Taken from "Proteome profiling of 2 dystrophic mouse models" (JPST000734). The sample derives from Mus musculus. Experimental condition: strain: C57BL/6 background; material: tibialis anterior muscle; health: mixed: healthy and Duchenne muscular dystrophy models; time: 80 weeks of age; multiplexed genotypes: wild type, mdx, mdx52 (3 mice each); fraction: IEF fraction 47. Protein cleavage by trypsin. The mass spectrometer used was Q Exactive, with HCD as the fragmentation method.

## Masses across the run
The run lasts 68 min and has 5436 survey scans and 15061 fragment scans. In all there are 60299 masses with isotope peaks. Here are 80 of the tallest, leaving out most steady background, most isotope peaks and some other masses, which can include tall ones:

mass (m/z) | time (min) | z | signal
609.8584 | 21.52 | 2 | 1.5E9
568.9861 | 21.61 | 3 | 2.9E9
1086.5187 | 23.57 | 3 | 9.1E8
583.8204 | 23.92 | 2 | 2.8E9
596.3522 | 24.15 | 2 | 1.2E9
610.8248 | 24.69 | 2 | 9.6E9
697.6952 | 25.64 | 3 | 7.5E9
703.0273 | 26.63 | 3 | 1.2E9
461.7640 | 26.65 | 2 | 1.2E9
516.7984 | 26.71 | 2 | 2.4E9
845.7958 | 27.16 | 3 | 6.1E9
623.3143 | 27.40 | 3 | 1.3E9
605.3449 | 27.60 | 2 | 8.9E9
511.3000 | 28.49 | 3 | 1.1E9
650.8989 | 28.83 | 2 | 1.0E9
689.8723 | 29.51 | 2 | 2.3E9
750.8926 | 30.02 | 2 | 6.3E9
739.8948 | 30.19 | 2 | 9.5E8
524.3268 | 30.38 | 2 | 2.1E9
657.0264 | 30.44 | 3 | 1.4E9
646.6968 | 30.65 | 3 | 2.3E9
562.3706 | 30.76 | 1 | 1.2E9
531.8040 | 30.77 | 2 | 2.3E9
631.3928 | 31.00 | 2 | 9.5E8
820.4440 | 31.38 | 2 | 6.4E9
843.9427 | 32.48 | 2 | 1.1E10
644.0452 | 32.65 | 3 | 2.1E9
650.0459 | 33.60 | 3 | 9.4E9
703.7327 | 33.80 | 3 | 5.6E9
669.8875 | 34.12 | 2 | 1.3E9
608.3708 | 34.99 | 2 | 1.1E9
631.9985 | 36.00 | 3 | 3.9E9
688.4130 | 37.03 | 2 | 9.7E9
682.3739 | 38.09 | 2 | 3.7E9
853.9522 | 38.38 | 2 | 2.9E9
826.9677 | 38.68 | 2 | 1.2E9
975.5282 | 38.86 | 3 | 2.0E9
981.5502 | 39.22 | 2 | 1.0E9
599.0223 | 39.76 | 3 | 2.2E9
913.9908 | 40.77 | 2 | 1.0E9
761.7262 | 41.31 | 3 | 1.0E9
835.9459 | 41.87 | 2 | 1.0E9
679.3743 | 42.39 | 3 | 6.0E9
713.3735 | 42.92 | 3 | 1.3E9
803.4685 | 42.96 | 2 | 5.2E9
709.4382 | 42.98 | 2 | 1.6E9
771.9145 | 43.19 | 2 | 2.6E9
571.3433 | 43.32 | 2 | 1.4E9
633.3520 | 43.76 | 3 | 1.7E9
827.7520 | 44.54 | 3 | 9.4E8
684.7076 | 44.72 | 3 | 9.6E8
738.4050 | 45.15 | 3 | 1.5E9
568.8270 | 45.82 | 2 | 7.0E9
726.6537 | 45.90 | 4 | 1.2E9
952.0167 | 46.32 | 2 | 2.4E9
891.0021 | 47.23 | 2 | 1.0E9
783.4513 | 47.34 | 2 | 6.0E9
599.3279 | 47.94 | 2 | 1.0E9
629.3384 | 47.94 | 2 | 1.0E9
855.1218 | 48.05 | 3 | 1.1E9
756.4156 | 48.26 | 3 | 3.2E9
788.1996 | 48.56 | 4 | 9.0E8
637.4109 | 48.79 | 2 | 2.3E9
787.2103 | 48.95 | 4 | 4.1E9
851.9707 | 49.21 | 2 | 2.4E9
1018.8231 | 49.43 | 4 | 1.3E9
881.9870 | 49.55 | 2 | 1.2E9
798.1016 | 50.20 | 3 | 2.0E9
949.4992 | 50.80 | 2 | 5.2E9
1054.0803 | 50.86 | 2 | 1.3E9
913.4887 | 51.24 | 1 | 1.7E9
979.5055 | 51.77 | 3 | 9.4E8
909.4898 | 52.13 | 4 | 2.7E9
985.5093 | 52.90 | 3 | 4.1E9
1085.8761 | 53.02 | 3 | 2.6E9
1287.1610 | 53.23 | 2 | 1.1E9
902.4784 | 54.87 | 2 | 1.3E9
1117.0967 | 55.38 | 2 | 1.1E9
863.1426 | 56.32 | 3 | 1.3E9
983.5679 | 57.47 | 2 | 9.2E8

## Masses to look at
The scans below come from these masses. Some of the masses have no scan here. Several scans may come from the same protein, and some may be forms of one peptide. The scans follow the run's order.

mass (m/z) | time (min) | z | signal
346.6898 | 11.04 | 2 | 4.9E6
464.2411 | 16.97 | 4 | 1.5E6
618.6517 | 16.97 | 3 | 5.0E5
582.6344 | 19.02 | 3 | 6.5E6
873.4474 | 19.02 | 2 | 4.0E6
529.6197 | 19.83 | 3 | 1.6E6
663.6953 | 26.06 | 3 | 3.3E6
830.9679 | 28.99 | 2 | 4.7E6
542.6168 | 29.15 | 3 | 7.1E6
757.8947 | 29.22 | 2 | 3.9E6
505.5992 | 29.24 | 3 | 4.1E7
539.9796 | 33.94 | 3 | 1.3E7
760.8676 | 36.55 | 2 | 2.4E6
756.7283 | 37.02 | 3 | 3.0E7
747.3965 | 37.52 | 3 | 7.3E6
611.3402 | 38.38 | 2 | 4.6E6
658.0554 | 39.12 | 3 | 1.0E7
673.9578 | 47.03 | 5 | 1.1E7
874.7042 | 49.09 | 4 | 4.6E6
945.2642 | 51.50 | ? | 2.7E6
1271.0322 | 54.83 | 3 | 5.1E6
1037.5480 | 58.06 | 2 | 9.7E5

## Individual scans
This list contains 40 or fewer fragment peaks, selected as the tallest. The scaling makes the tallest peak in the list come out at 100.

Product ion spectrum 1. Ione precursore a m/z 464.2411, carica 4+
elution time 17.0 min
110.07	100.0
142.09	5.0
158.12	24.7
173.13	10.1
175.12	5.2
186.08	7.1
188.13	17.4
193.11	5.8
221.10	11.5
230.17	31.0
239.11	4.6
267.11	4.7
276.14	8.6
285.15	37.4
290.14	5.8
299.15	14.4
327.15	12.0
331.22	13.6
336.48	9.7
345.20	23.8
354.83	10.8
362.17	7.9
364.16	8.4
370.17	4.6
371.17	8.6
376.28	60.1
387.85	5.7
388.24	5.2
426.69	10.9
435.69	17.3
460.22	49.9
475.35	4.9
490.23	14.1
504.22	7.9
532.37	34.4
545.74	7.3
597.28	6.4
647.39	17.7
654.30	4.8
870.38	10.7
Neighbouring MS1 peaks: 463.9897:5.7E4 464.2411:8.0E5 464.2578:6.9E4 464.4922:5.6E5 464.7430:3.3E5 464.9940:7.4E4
Leading candidate: (+229.16)-DDHGSEHTVDGVK(+229.16) (prob. 0.99)
From: Carbonic anhydrase 3 (Ca3, P16015)
Ions assigned: 110.07 -> H immonium, 221.10 -> internal HT-H2O, 230.17 -> tag ion, 239.11 -> internal HT, 267.11 -> internal EH, 290.14 -> b3-H2O++, 299.15 -> b3++, 336.48 -> b7+++, 345.20 -> b1, 362.17 -> b5-H2O++, 370.17 -> b8+++, 371.17 -> b5++, 376.28 -> y1, 426.69 -> b6-H2O++, 435.69 -> b6++, 460.22 -> b2, 475.35 -> y2, 504.22 -> b7++, 532.37 -> y3, 545.74 -> b8-H2O++, 597.28 -> b3, 647.39 -> y4, 654.30 -> b4, 870.38 -> b6

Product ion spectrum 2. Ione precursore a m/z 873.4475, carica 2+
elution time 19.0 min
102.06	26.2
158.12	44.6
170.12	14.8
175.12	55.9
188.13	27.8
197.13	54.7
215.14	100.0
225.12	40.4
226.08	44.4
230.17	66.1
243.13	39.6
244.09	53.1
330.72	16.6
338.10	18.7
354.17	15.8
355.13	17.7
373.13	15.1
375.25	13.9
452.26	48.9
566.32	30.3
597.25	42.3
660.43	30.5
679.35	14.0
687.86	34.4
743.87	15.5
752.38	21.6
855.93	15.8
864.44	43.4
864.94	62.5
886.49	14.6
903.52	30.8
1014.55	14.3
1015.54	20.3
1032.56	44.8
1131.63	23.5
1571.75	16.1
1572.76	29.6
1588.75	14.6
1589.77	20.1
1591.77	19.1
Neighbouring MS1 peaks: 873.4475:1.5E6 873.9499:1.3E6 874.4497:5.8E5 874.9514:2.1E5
Leading candidate: ELENEVENEQK(+229.16)R (prob. 0.99)
From: Myosin-4 (Myh4, Q5SX39)
Ions assigned: 102.06 -> a1, 175.12 -> y1, 215.14 -> a2, 225.12 -> b2-H2O, 226.08 -> internal EN-H2O, 230.17 -> tag ion, 243.13 -> b2, 244.09 -> internal EN, 354.17 -> b3-H2O, 355.13 -> internal ENE-H2O, 373.13 -> internal ENE, 566.32 -> y7++, 597.25 -> b5-H2O, 660.43 -> y3, 679.35 -> y9-NH3++, 687.86 -> y9++, 743.87 -> y10-NH3++, 752.38 -> y10++, 864.44 -> p-H2O++, 864.94 -> p-NH3++, 886.49 -> y5-NH3, 903.52 -> y5, 1014.55 -> y6-H2O, 1015.54 -> y6-NH3, 1032.56 -> y6, 1131.63 -> y7

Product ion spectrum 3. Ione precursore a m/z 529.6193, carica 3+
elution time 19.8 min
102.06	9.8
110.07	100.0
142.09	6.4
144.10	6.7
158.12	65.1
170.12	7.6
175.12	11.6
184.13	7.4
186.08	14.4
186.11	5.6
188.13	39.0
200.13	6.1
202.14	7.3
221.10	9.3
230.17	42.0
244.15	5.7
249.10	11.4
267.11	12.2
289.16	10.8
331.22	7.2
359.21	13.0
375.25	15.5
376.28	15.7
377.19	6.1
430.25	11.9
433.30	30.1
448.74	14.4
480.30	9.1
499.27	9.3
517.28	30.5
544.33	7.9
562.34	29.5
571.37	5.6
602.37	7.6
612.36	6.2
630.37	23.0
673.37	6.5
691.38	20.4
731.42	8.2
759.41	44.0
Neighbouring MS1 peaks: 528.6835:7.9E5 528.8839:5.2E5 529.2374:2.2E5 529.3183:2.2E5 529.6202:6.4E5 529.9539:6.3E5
Leading candidate: (+229.16)-EASLEHEEGK(+229.16) (prob. 0.99)
From: Myosin-4 (Myh4, Q5SX39) (or a close relative)
Ions assigned: 102.06 -> E immonium, 110.07 -> H immonium, 230.17 -> tag ion, 249.10 -> internal EH-H2O, 267.11 -> internal EH, 331.22 -> a1, 359.21 -> b1, 376.28 -> y1, 430.25 -> b2, 433.30 -> y2, 448.74 -> b6++, 499.27 -> b3-H2O, 517.28 -> b3, 544.33 -> y3-H2O, 562.34 -> y3, 602.37 -> a4, 612.36 -> b4-H2O, 630.37 -> b4, 673.37 -> y4-H2O, 691.38 -> y4, 731.42 -> a5, 759.41 -> b5

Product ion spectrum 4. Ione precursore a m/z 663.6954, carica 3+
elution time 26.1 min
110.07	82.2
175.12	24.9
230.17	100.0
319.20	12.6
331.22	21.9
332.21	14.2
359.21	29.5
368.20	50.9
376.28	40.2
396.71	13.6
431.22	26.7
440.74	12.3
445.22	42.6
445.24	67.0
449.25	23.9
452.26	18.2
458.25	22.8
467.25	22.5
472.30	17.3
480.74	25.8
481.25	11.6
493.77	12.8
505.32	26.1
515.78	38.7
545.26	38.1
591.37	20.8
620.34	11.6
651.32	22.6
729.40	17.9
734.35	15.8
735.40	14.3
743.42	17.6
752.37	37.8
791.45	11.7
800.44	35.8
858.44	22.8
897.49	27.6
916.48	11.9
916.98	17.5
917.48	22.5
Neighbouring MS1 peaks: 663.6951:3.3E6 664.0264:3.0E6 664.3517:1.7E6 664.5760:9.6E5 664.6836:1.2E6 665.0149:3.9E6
Leading candidate: (+229.16)-ELE(+14.02)NEVENEQK(+229.16)R (prob. 0.40); alternatively another sequence or form (prob. 0.60)
From: Myosin-4 (Myh4, Q5SX39), if the peptide is right
Ions assigned: 175.12 -> y1, 230.17 -> tag ion, 331.22 -> a1, 359.21 -> b1, 452.26 -> y5++, 472.30 -> b2, 729.40 -> b4, 858.44 -> b5

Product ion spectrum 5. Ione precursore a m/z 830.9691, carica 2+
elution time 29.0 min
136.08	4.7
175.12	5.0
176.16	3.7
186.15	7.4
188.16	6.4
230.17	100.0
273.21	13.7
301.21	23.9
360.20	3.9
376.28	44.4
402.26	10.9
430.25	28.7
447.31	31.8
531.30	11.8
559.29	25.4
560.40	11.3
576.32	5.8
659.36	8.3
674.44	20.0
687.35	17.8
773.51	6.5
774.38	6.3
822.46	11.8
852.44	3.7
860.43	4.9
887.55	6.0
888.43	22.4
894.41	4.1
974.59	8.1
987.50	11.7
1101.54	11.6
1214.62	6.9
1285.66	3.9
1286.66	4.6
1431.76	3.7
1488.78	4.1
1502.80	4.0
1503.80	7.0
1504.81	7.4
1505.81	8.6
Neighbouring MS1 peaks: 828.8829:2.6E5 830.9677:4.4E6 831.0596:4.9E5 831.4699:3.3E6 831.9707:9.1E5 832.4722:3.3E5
Leading candidate: (+229.16)-AEEQSNVNLAK(+229.16) (prob. 0.99)
From: Myosin-4 (Myh4, Q5SX39) (or a close relative)
Ions assigned: 230.17 -> tag ion, 273.21 -> a1, 301.21 -> b1, 376.28 -> y1, 402.26 -> a2, 430.25 -> b2, 447.31 -> y2, 531.30 -> a3, 559.29 -> b3, 560.40 -> y3, 659.36 -> a4, 674.44 -> y4, 687.35 -> b4, 773.51 -> y5, 774.38 -> b5, 822.46 -> p-NH3++, 860.43 -> a6, 887.55 -> y6, 888.43 -> b6, 974.59 -> y7, 987.50 -> b7, 1101.54 -> b8, 1214.62 -> b9, 1285.66 -> b10, 1286.66 -> b10 isotope

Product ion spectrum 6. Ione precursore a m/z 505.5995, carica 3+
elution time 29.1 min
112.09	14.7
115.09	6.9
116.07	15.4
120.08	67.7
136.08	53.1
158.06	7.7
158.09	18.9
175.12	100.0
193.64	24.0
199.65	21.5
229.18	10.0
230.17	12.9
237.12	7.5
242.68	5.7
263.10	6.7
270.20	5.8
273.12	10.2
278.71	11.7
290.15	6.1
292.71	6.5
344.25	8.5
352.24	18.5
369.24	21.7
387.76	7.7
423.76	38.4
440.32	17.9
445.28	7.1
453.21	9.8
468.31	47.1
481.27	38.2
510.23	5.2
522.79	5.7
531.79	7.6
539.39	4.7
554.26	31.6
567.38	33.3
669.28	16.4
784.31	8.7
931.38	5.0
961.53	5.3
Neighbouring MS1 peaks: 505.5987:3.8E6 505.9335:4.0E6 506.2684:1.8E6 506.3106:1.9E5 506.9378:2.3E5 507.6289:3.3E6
Leading candidate: (+229.16)-RVVFDDTYDR (prob. 0.99)
From: Carbonic anhydrase 3 (Ca3, P16015)
Ions assigned: 112.09 -> R-NH3 immonium, 120.08 -> F immonium, 136.08 -> Y immonium, 158.09 -> y1-NH3, 175.12 -> y1, 193.64 -> b1++, 230.17 -> tag ion, 263.10 -> internal FD, 273.12 -> y2-NH3, 290.15 -> y2, 292.71 -> b3++, 423.76 -> b5++, 453.21 -> y3, 468.31 -> b2-NH3, 481.27 -> b6++, 522.79 -> b7-H2O++, 531.79 -> b7++, 554.26 -> y4, 567.38 -> b3-NH3, 669.28 -> y5, 784.31 -> y6, 931.38 -> y7, 961.53 -> b6

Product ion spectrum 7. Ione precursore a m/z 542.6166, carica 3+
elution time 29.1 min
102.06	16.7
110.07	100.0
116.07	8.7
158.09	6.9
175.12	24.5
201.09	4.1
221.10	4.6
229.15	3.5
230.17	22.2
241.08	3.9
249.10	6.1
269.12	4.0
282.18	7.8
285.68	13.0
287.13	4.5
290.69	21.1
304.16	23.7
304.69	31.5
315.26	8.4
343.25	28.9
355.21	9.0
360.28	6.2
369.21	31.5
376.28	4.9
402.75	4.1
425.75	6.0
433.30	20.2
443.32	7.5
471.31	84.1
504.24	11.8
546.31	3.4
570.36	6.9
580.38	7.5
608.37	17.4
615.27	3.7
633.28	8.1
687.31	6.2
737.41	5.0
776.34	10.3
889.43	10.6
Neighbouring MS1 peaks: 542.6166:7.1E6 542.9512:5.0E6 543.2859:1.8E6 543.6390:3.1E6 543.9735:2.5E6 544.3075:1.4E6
Leading candidate: (+229.16)-IQHELE(+14.02)EAEER (prob. 0.45); alternatively (+229.16)-LQHELE(+14.02)EAEER (prob. 0.45)
From: Myosin-4 (Myh4, Q5SX39) (or a close relative)
Ions assigned, taking the likeliest candidate: 102.06 -> E immonium, 110.07 -> H immonium, 158.09 -> y1-NH3, 175.12 -> y1, 201.09 -> internal EA, 230.17 -> tag ion, 287.13 -> y2-NH3, 304.16 -> y2, 304.69 -> b3++, 315.26 -> a1, 343.25 -> b1, 369.21 -> b4++, 425.75 -> b5++, 443.32 -> a2, 471.31 -> b2, 504.24 -> y4, 580.38 -> a3, 608.37 -> b3, 615.27 -> y5-H2O, 633.28 -> y5, 737.41 -> b4, 776.34 -> y6, 889.43 -> y7

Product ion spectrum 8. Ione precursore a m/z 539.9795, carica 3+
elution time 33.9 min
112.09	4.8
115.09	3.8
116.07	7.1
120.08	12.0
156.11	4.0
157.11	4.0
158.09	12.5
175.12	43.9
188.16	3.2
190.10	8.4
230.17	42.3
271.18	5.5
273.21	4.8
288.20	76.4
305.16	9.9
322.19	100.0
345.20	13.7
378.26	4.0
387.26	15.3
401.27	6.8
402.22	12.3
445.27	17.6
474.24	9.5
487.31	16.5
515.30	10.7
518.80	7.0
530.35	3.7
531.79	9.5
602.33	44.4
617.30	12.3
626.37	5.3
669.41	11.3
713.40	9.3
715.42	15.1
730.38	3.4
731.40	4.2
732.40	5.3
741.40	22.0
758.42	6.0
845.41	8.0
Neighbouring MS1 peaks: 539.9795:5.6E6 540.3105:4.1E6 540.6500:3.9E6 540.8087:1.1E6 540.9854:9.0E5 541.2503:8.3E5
Leading candidate: (+229.16)-DEE(+14.02)IDQLK(+229.16)R (prob. 0.85); alternatively another sequence or form (prob. 0.15)
From: Myosin-4 (Myh4, Q5SX39) (or a close relative)
Ions assigned: 112.09 -> R-NH3 immonium, 157.11 -> y1-H2O, 158.09 -> y1-NH3, 175.12 -> y1, 230.17 -> tag ion, 345.20 -> b1, 387.26 -> y4++, 474.24 -> b2, 617.30 -> b3, 713.40 -> b8-H2O++, 730.38 -> b4, 845.41 -> b5

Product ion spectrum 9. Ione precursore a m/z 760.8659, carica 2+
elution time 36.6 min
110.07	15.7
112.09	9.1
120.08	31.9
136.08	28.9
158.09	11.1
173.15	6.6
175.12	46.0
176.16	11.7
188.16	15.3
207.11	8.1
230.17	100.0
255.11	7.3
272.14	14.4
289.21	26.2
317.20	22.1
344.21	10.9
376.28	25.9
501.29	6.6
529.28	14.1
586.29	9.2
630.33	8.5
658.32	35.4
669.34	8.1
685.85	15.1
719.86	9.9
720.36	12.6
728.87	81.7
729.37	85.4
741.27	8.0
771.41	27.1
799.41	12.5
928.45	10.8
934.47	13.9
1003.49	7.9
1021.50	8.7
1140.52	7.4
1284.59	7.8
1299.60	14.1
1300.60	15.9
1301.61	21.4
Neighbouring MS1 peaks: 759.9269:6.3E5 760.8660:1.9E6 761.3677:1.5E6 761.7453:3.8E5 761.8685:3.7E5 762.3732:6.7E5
Leading candidate: (+229.16)-SM(+15.99)EELYSFNR (prob. 0.90)
From: Uncharacterized protein C4orf54 homolog (E0CYV9)
Ions assigned: 112.09 -> R-NH3 immonium, 120.08 -> F immonium, 136.08 -> Y immonium, 158.09 -> y1-NH3, 175.12 -> y1, 230.17 -> tag ion, 272.14 -> y2-NH3, 289.21 -> a1, 317.20 -> b1, 529.28 -> b3-CH4SO, 658.32 -> b4-CH4SO, 728.87 -> p-CH4SO++, 729.37 -> p-CH4SO++ isotope, 771.41 -> b5-CH4SO, 799.41 -> y6, 928.45 -> y7, 934.47 -> b6-CH4SO, 1021.50 -> b7-CH4SO

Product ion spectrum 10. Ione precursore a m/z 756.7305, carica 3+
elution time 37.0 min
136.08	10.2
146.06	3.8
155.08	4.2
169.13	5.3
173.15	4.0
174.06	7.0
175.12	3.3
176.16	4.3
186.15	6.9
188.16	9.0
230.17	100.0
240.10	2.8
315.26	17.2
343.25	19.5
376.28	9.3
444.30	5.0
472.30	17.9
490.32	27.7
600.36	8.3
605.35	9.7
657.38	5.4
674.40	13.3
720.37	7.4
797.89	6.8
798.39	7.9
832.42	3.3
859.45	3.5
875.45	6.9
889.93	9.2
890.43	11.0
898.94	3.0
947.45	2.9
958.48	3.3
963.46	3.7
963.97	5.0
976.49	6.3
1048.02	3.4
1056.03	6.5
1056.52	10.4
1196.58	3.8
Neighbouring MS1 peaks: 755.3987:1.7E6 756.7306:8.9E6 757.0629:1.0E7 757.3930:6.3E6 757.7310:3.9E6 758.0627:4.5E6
Leading candidate: (+229.16)-IEQGW(+31.99)TYGPVRDDNK(+229.16) (prob. 0.90)
From: Ryanodine receptor 1 (Ryr1, E9PZQ0)
Ions assigned: 136.08 -> Y immonium, 155.08 -> internal GP, 230.17 -> tag ion, 315.26 -> a1, 343.25 -> b1, 376.28 -> y1, 444.30 -> a2, 472.30 -> b2, 490.32 -> y2, 600.36 -> b3, 605.35 -> y3, 657.38 -> b4, 720.37 -> y4, 797.89 -> y11-NH3++, 798.39 -> y11-NH3++ isotope, 832.42 -> b12++, 859.45 -> y5-NH3, 875.45 -> b5, 889.93 -> b13++, 890.43 -> y13-NH3++, 898.94 -> y13++, 958.48 -> b6-H2O, 963.46 -> y14++, 963.97 -> y14++ isotope, 976.49 -> b6, 1196.58 -> b8

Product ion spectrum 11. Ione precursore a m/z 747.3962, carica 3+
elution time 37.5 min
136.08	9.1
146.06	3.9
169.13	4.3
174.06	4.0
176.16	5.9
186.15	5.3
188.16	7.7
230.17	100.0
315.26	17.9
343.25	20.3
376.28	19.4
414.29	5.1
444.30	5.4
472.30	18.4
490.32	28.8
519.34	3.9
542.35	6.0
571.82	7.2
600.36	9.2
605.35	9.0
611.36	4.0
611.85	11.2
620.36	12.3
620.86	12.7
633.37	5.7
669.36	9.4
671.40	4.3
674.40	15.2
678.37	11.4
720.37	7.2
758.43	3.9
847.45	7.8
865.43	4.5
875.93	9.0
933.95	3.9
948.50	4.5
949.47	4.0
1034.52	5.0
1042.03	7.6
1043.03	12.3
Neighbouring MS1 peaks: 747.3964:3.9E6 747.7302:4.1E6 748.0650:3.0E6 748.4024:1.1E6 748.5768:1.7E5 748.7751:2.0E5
Relative to scan 10, this peptide measures about 28.00 Da lighter. Shared peaks include scan 10's b1, b2, b3, y1, y2, y3 and y4. Moved by the same mass, divided by the ion's charge: scan 10's b5 to 847.45, b6 to 948.50, b13++ to 875.93, y14++ to 949.47.
Leading candidate: (+229.16)-IEQGW(+3.99)TYGPVRDDNK(+229.16) (prob. 0.85); alternatively another sequence or form (prob. 0.15)
From: Ryanodine receptor 1 (Ryr1, E9PZQ0)
Ions assigned: 136.08 -> Y immonium, 230.17 -> tag ion, 315.26 -> a1, 343.25 -> b1, 376.28 -> y1, 444.30 -> a2, 472.30 -> b2, 490.32 -> y2, 600.36 -> b3, 605.35 -> y3, 720.37 -> y4, 847.45 -> b5, 875.93 -> b13++, 948.50 -> b6, 949.47 -> y14++

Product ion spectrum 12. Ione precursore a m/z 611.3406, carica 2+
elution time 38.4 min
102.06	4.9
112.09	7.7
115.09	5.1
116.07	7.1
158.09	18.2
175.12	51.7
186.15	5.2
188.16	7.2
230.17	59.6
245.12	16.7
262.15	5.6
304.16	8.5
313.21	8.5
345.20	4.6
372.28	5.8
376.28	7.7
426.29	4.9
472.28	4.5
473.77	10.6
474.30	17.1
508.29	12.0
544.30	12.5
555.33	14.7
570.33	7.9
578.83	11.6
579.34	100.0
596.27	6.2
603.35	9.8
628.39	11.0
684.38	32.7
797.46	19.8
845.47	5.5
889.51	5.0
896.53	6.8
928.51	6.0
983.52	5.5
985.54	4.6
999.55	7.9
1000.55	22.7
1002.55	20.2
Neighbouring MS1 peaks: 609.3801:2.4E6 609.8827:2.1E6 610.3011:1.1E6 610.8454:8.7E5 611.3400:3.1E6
Leading candidate: (+229.16)-M(+15.99)LEELVSR (prob. 0.99)
From: TBC1 domain family member 22A (Tbc1d22a, Q8R5A6)
Ions assigned: 102.06 -> E immonium, 112.09 -> R-NH3 immonium, 158.09 -> y1-NH3, 175.12 -> y1, 230.17 -> tag ion, 245.12 -> y2-NH3, 262.15 -> y2, 426.29 -> b2-CH4SO, 472.28 -> b2-H2O, 474.30 -> y4, 555.33 -> b3-CH4SO, 579.34 -> p-CH4SO++, 603.35 -> y5, 684.38 -> b4-CH4SO, 797.46 -> b5-CH4SO, 845.47 -> y7, 896.53 -> b6-CH4SO

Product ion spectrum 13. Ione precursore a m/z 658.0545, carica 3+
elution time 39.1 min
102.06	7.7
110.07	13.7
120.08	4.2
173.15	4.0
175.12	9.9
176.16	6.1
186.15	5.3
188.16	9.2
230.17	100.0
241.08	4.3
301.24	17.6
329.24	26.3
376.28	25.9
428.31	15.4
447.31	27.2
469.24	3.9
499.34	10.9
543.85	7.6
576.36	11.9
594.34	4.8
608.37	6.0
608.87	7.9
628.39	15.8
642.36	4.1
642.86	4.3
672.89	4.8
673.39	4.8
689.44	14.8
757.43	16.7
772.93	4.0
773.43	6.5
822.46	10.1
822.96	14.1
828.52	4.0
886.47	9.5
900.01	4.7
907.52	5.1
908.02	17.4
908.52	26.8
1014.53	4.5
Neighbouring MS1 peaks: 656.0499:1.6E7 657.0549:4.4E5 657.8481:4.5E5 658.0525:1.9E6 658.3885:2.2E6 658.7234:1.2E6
Leading candidate: (+229.16)-VVAEEEQLRLEAK(+229.16) (prob. 0.99)
From: Ryanodine receptor 1 (Ryr1, E9PZQ0)
Ions assigned: 102.06 -> E immonium, 230.17 -> tag ion, 301.24 -> a1, 329.24 -> b1, 376.28 -> y1, 428.31 -> b2, 447.31 -> y2, 499.34 -> b3, 543.85 -> y7++, 576.36 -> y3, 608.37 -> y8++, 608.87 -> y8++ isotope, 628.39 -> b4, 642.36 -> b9++, 642.86 -> b9++ isotope, 672.89 -> y9++, 673.39 -> y9++ isotope, 689.44 -> y4, 757.43 -> b5, 772.93 -> y11++, 773.43 -> y11++ isotope, 822.46 -> y12++, 822.96 -> y12++ isotope, 828.52 -> y5-NH3, 886.47 -> b6, 1014.53 -> b7

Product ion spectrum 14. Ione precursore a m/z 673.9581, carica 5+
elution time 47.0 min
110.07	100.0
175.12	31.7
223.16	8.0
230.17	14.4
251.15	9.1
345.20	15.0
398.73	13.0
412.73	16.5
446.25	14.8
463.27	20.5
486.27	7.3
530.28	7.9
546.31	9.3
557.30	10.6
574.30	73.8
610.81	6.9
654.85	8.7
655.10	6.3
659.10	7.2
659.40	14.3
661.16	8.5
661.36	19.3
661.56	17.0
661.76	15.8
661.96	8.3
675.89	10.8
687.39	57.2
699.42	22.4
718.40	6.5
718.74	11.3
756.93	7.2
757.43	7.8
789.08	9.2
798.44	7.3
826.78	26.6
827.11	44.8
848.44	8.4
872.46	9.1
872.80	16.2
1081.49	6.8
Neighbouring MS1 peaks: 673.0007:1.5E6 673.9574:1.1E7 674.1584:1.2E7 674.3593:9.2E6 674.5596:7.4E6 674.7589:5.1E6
Leading candidate: (+229.16)-DTQLHLDD(-18.01)ALRGQDDLK(+229.16)EQLAM(+15.99)VER (prob. 0.15); alternatively (+229.16)-DTQLHLD(-18.01)DALRGQDDLK(+229.16)EQLAM(+15.99)VER (prob. 0.15); alternatively (+229.16)-DTQLHLDDALRGQDD(-18.01)LK(+229.16)EQLAM(+15.99)VER (prob. 0.05); alternatively another sequence or form (prob. 0.65)
From: Myosin-4 (Myh4, Q5SX39), if the peptide is right
Ions assigned, taking the likeliest candidate: 110.07 -> H immonium, 175.12 -> y1, 223.16 -> internal LH-CO, 230.17 -> tag ion, 251.15 -> internal LH, 345.20 -> b1, 412.73 -> b5++, 446.25 -> b2, 486.27 -> y4-CH4SO, 546.31 -> a3, 557.30 -> y5-CH4SO, 574.30 -> b3, 610.81 -> b9++, 659.40 -> a4, 661.16 -> p-CH4SO^5, 661.36 -> p-CH4SO^5 isotope, 661.56 -> p-CH4SO^5 2nd isotope, 661.76 -> p-CH4SO^5 3rd isotope, 687.39 -> b4, 798.44 -> y7-CH4SO

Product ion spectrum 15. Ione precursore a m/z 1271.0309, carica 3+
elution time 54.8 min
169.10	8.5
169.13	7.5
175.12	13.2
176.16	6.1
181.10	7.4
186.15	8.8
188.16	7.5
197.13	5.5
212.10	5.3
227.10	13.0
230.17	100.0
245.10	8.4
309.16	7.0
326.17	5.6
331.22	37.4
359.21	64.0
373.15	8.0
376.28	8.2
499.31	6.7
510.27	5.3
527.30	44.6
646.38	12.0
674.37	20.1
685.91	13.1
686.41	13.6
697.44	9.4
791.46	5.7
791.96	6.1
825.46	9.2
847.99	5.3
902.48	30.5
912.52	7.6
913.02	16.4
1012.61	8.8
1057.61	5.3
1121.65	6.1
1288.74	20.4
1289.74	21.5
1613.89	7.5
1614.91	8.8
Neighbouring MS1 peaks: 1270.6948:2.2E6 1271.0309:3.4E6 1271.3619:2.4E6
Leading candidate: (+229.16)-EPAFPELK(+229.16)PNLEPM(+15.99)QPEVPAPVVGLQPPASR via the M+2 peak (prob. 0.75); alternatively (+229.16)-EPAFPELK(+229.16)PNLEP(+15.99)MQPEVPAPVVGLQPPASR via the M+2 peak (prob. 0.10); alternatively another sequence or form (prob. 0.15)
From: Proline-rich protein 33 (Prr33, Q8C494)
Ions assigned, taking the likeliest candidate: 169.10 -> internal PA, 169.13 -> internal VP-CO, 175.12 -> y1, 197.13 -> internal VP, 212.10 -> internal PN, 227.10 -> internal PE, 230.17 -> tag ion, 245.10 -> internal PM(+15.99), 326.17 -> internal PEV, 331.22 -> a1, 359.21 -> b1, 373.15 -> internal PM(+15.99)Q, 499.31 -> a3, 510.27 -> y5-NH3, 646.38 -> a4, 674.37 -> b4, 685.91 -> b8++, 686.41 -> b8++ isotope, 697.44 -> internal PELK(+229.16), 791.46 -> b10++, 791.96 -> b10++ isotope, 825.46 -> y8, 847.99 -> b11++, 912.52 -> b12++, 913.02 -> b12++ isotope, 1288.74 -> y13, 1289.74 -> y13 isotope, 1613.89 -> y16, 1614.91 -> y16 isotope

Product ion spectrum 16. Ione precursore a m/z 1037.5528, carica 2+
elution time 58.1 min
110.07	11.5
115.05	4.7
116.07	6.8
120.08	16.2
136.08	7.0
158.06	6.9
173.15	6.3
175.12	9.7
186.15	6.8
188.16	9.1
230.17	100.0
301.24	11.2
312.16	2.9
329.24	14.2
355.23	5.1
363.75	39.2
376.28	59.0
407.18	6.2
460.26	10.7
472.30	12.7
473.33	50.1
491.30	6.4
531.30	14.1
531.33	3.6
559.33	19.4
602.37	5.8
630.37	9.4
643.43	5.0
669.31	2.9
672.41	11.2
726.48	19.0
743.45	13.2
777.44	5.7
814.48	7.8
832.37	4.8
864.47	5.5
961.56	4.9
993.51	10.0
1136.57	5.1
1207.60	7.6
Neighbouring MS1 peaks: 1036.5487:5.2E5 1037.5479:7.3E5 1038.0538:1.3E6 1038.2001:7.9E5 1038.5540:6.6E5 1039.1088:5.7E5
Leading candidate: (+229.16)-VE(+14.02)SLAAFAEC(+57.02)YVDK(+229.16) (prob. 0.90)
From: Ryanodine receptor 1 (Ryr1, E9PZQ0)
Ions assigned: 120.08 -> F immonium, 136.08 -> Y immonium, 230.17 -> tag ion, 301.24 -> a1, 329.24 -> b1, 376.28 -> y1, 472.30 -> b2, 491.30 -> y2, 531.33 -> a3, 559.33 -> b3, 672.41 -> b4, 743.45 -> b5, 814.48 -> b6, 961.56 -> b7

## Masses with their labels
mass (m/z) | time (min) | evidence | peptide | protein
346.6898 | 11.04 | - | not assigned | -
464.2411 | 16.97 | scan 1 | (+229.16)-DDHGSEHTVDGVK(+229.16) | Ca3
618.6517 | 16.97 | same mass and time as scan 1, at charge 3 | (+229.16)-DDHGSEHTVDGVK(+229.16) | Ca3
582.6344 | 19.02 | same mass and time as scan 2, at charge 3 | ELENEVENEQK(+229.16)R | Myh4
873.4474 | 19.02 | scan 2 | ELENEVENEQK(+229.16)R | Myh4
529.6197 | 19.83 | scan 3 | (+229.16)-EASLEHEEGK(+229.16) | Myh4 (or a close relative)
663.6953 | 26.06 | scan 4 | (+229.16)-ELE(+14.02)NEVENEQK(+229.16)R (only a guess) | Myh4, if the peptide is right
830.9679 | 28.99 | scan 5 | (+229.16)-AEEQSNVNLAK(+229.16) | Myh4 (or a close relative)
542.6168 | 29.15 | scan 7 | (+229.16)-IQHELE(+14.02)EAEER (I or L uncertain) | Myh4 (or a close relative)
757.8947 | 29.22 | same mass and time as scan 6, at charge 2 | (+229.16)-RVVFDDTYDR | Ca3
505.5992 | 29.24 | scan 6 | (+229.16)-RVVFDDTYDR | Ca3
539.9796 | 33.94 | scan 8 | (+229.16)-DEE(+14.02)IDQLK(+229.16)R | Myh4 (or a close relative)
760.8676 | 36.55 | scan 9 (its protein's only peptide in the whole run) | (+229.16)-SM(+15.99)EELYSFNR | Uncharacterized protein C4orf54 homolog (E0CYV9) (rests on one peptide)
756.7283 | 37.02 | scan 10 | (+229.16)-IEQGW(+31.99)TYGPVRDDNK(+229.16) | Ryr1
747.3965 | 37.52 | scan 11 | (+229.16)-IEQGW(+3.99)TYGPVRDDNK(+229.16) | Ryr1
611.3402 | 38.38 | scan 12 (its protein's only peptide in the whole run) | (+229.16)-M(+15.99)LEELVSR | Tbc1d22a (rests on one peptide)
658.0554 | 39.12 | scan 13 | (+229.16)-VVAEEEQLRLEAK(+229.16) | Ryr1
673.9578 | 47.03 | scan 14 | (+229.16)-DTQLHLDD(-18.01)ALRGQDDLK(+229.16)EQLAM(+15.99)VER (only a guess) | Myh4, if the peptide is right
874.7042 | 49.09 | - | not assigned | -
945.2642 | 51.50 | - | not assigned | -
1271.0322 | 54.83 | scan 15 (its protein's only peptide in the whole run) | (+229.16)-EPAFPELK(+229.16)PNLEPM(+15.99)QPEVPAPVVGLQPPASR via the M+2 peak (site uncertain) | Prr33 (rests on one peptide)
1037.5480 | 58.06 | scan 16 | (+229.16)-VE(+14.02)SLAAFAEC(+57.02)YVDK(+229.16) | Ryr1

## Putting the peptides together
- Scans 1 and 6: 2 peptides of Carbonic anhydrase 3 (Ca3, P16015). These scans cover residues 67-76 and 101-113 of its 260 residues.
- Scans 2, 3, 5, 7 and 8: 5 peptides of Myosin-4 (Myh4, Q5SX39). These scans cover residues 1552-1561, 1584-1592, 1825-1836, 1889-1899 and 1903-1913 of its 1939 residues. 4 of the peptides could also come from a close relative. Scans 4 and 14 may belong here too.
- Scans 10, 11, 13 and 16: 3 peptides of Ryanodine receptor 1 (Ryr1, E9PZQ0). These scans cover residues 888-902, 1956-1969 and 3373-3385 of its 5035 residues.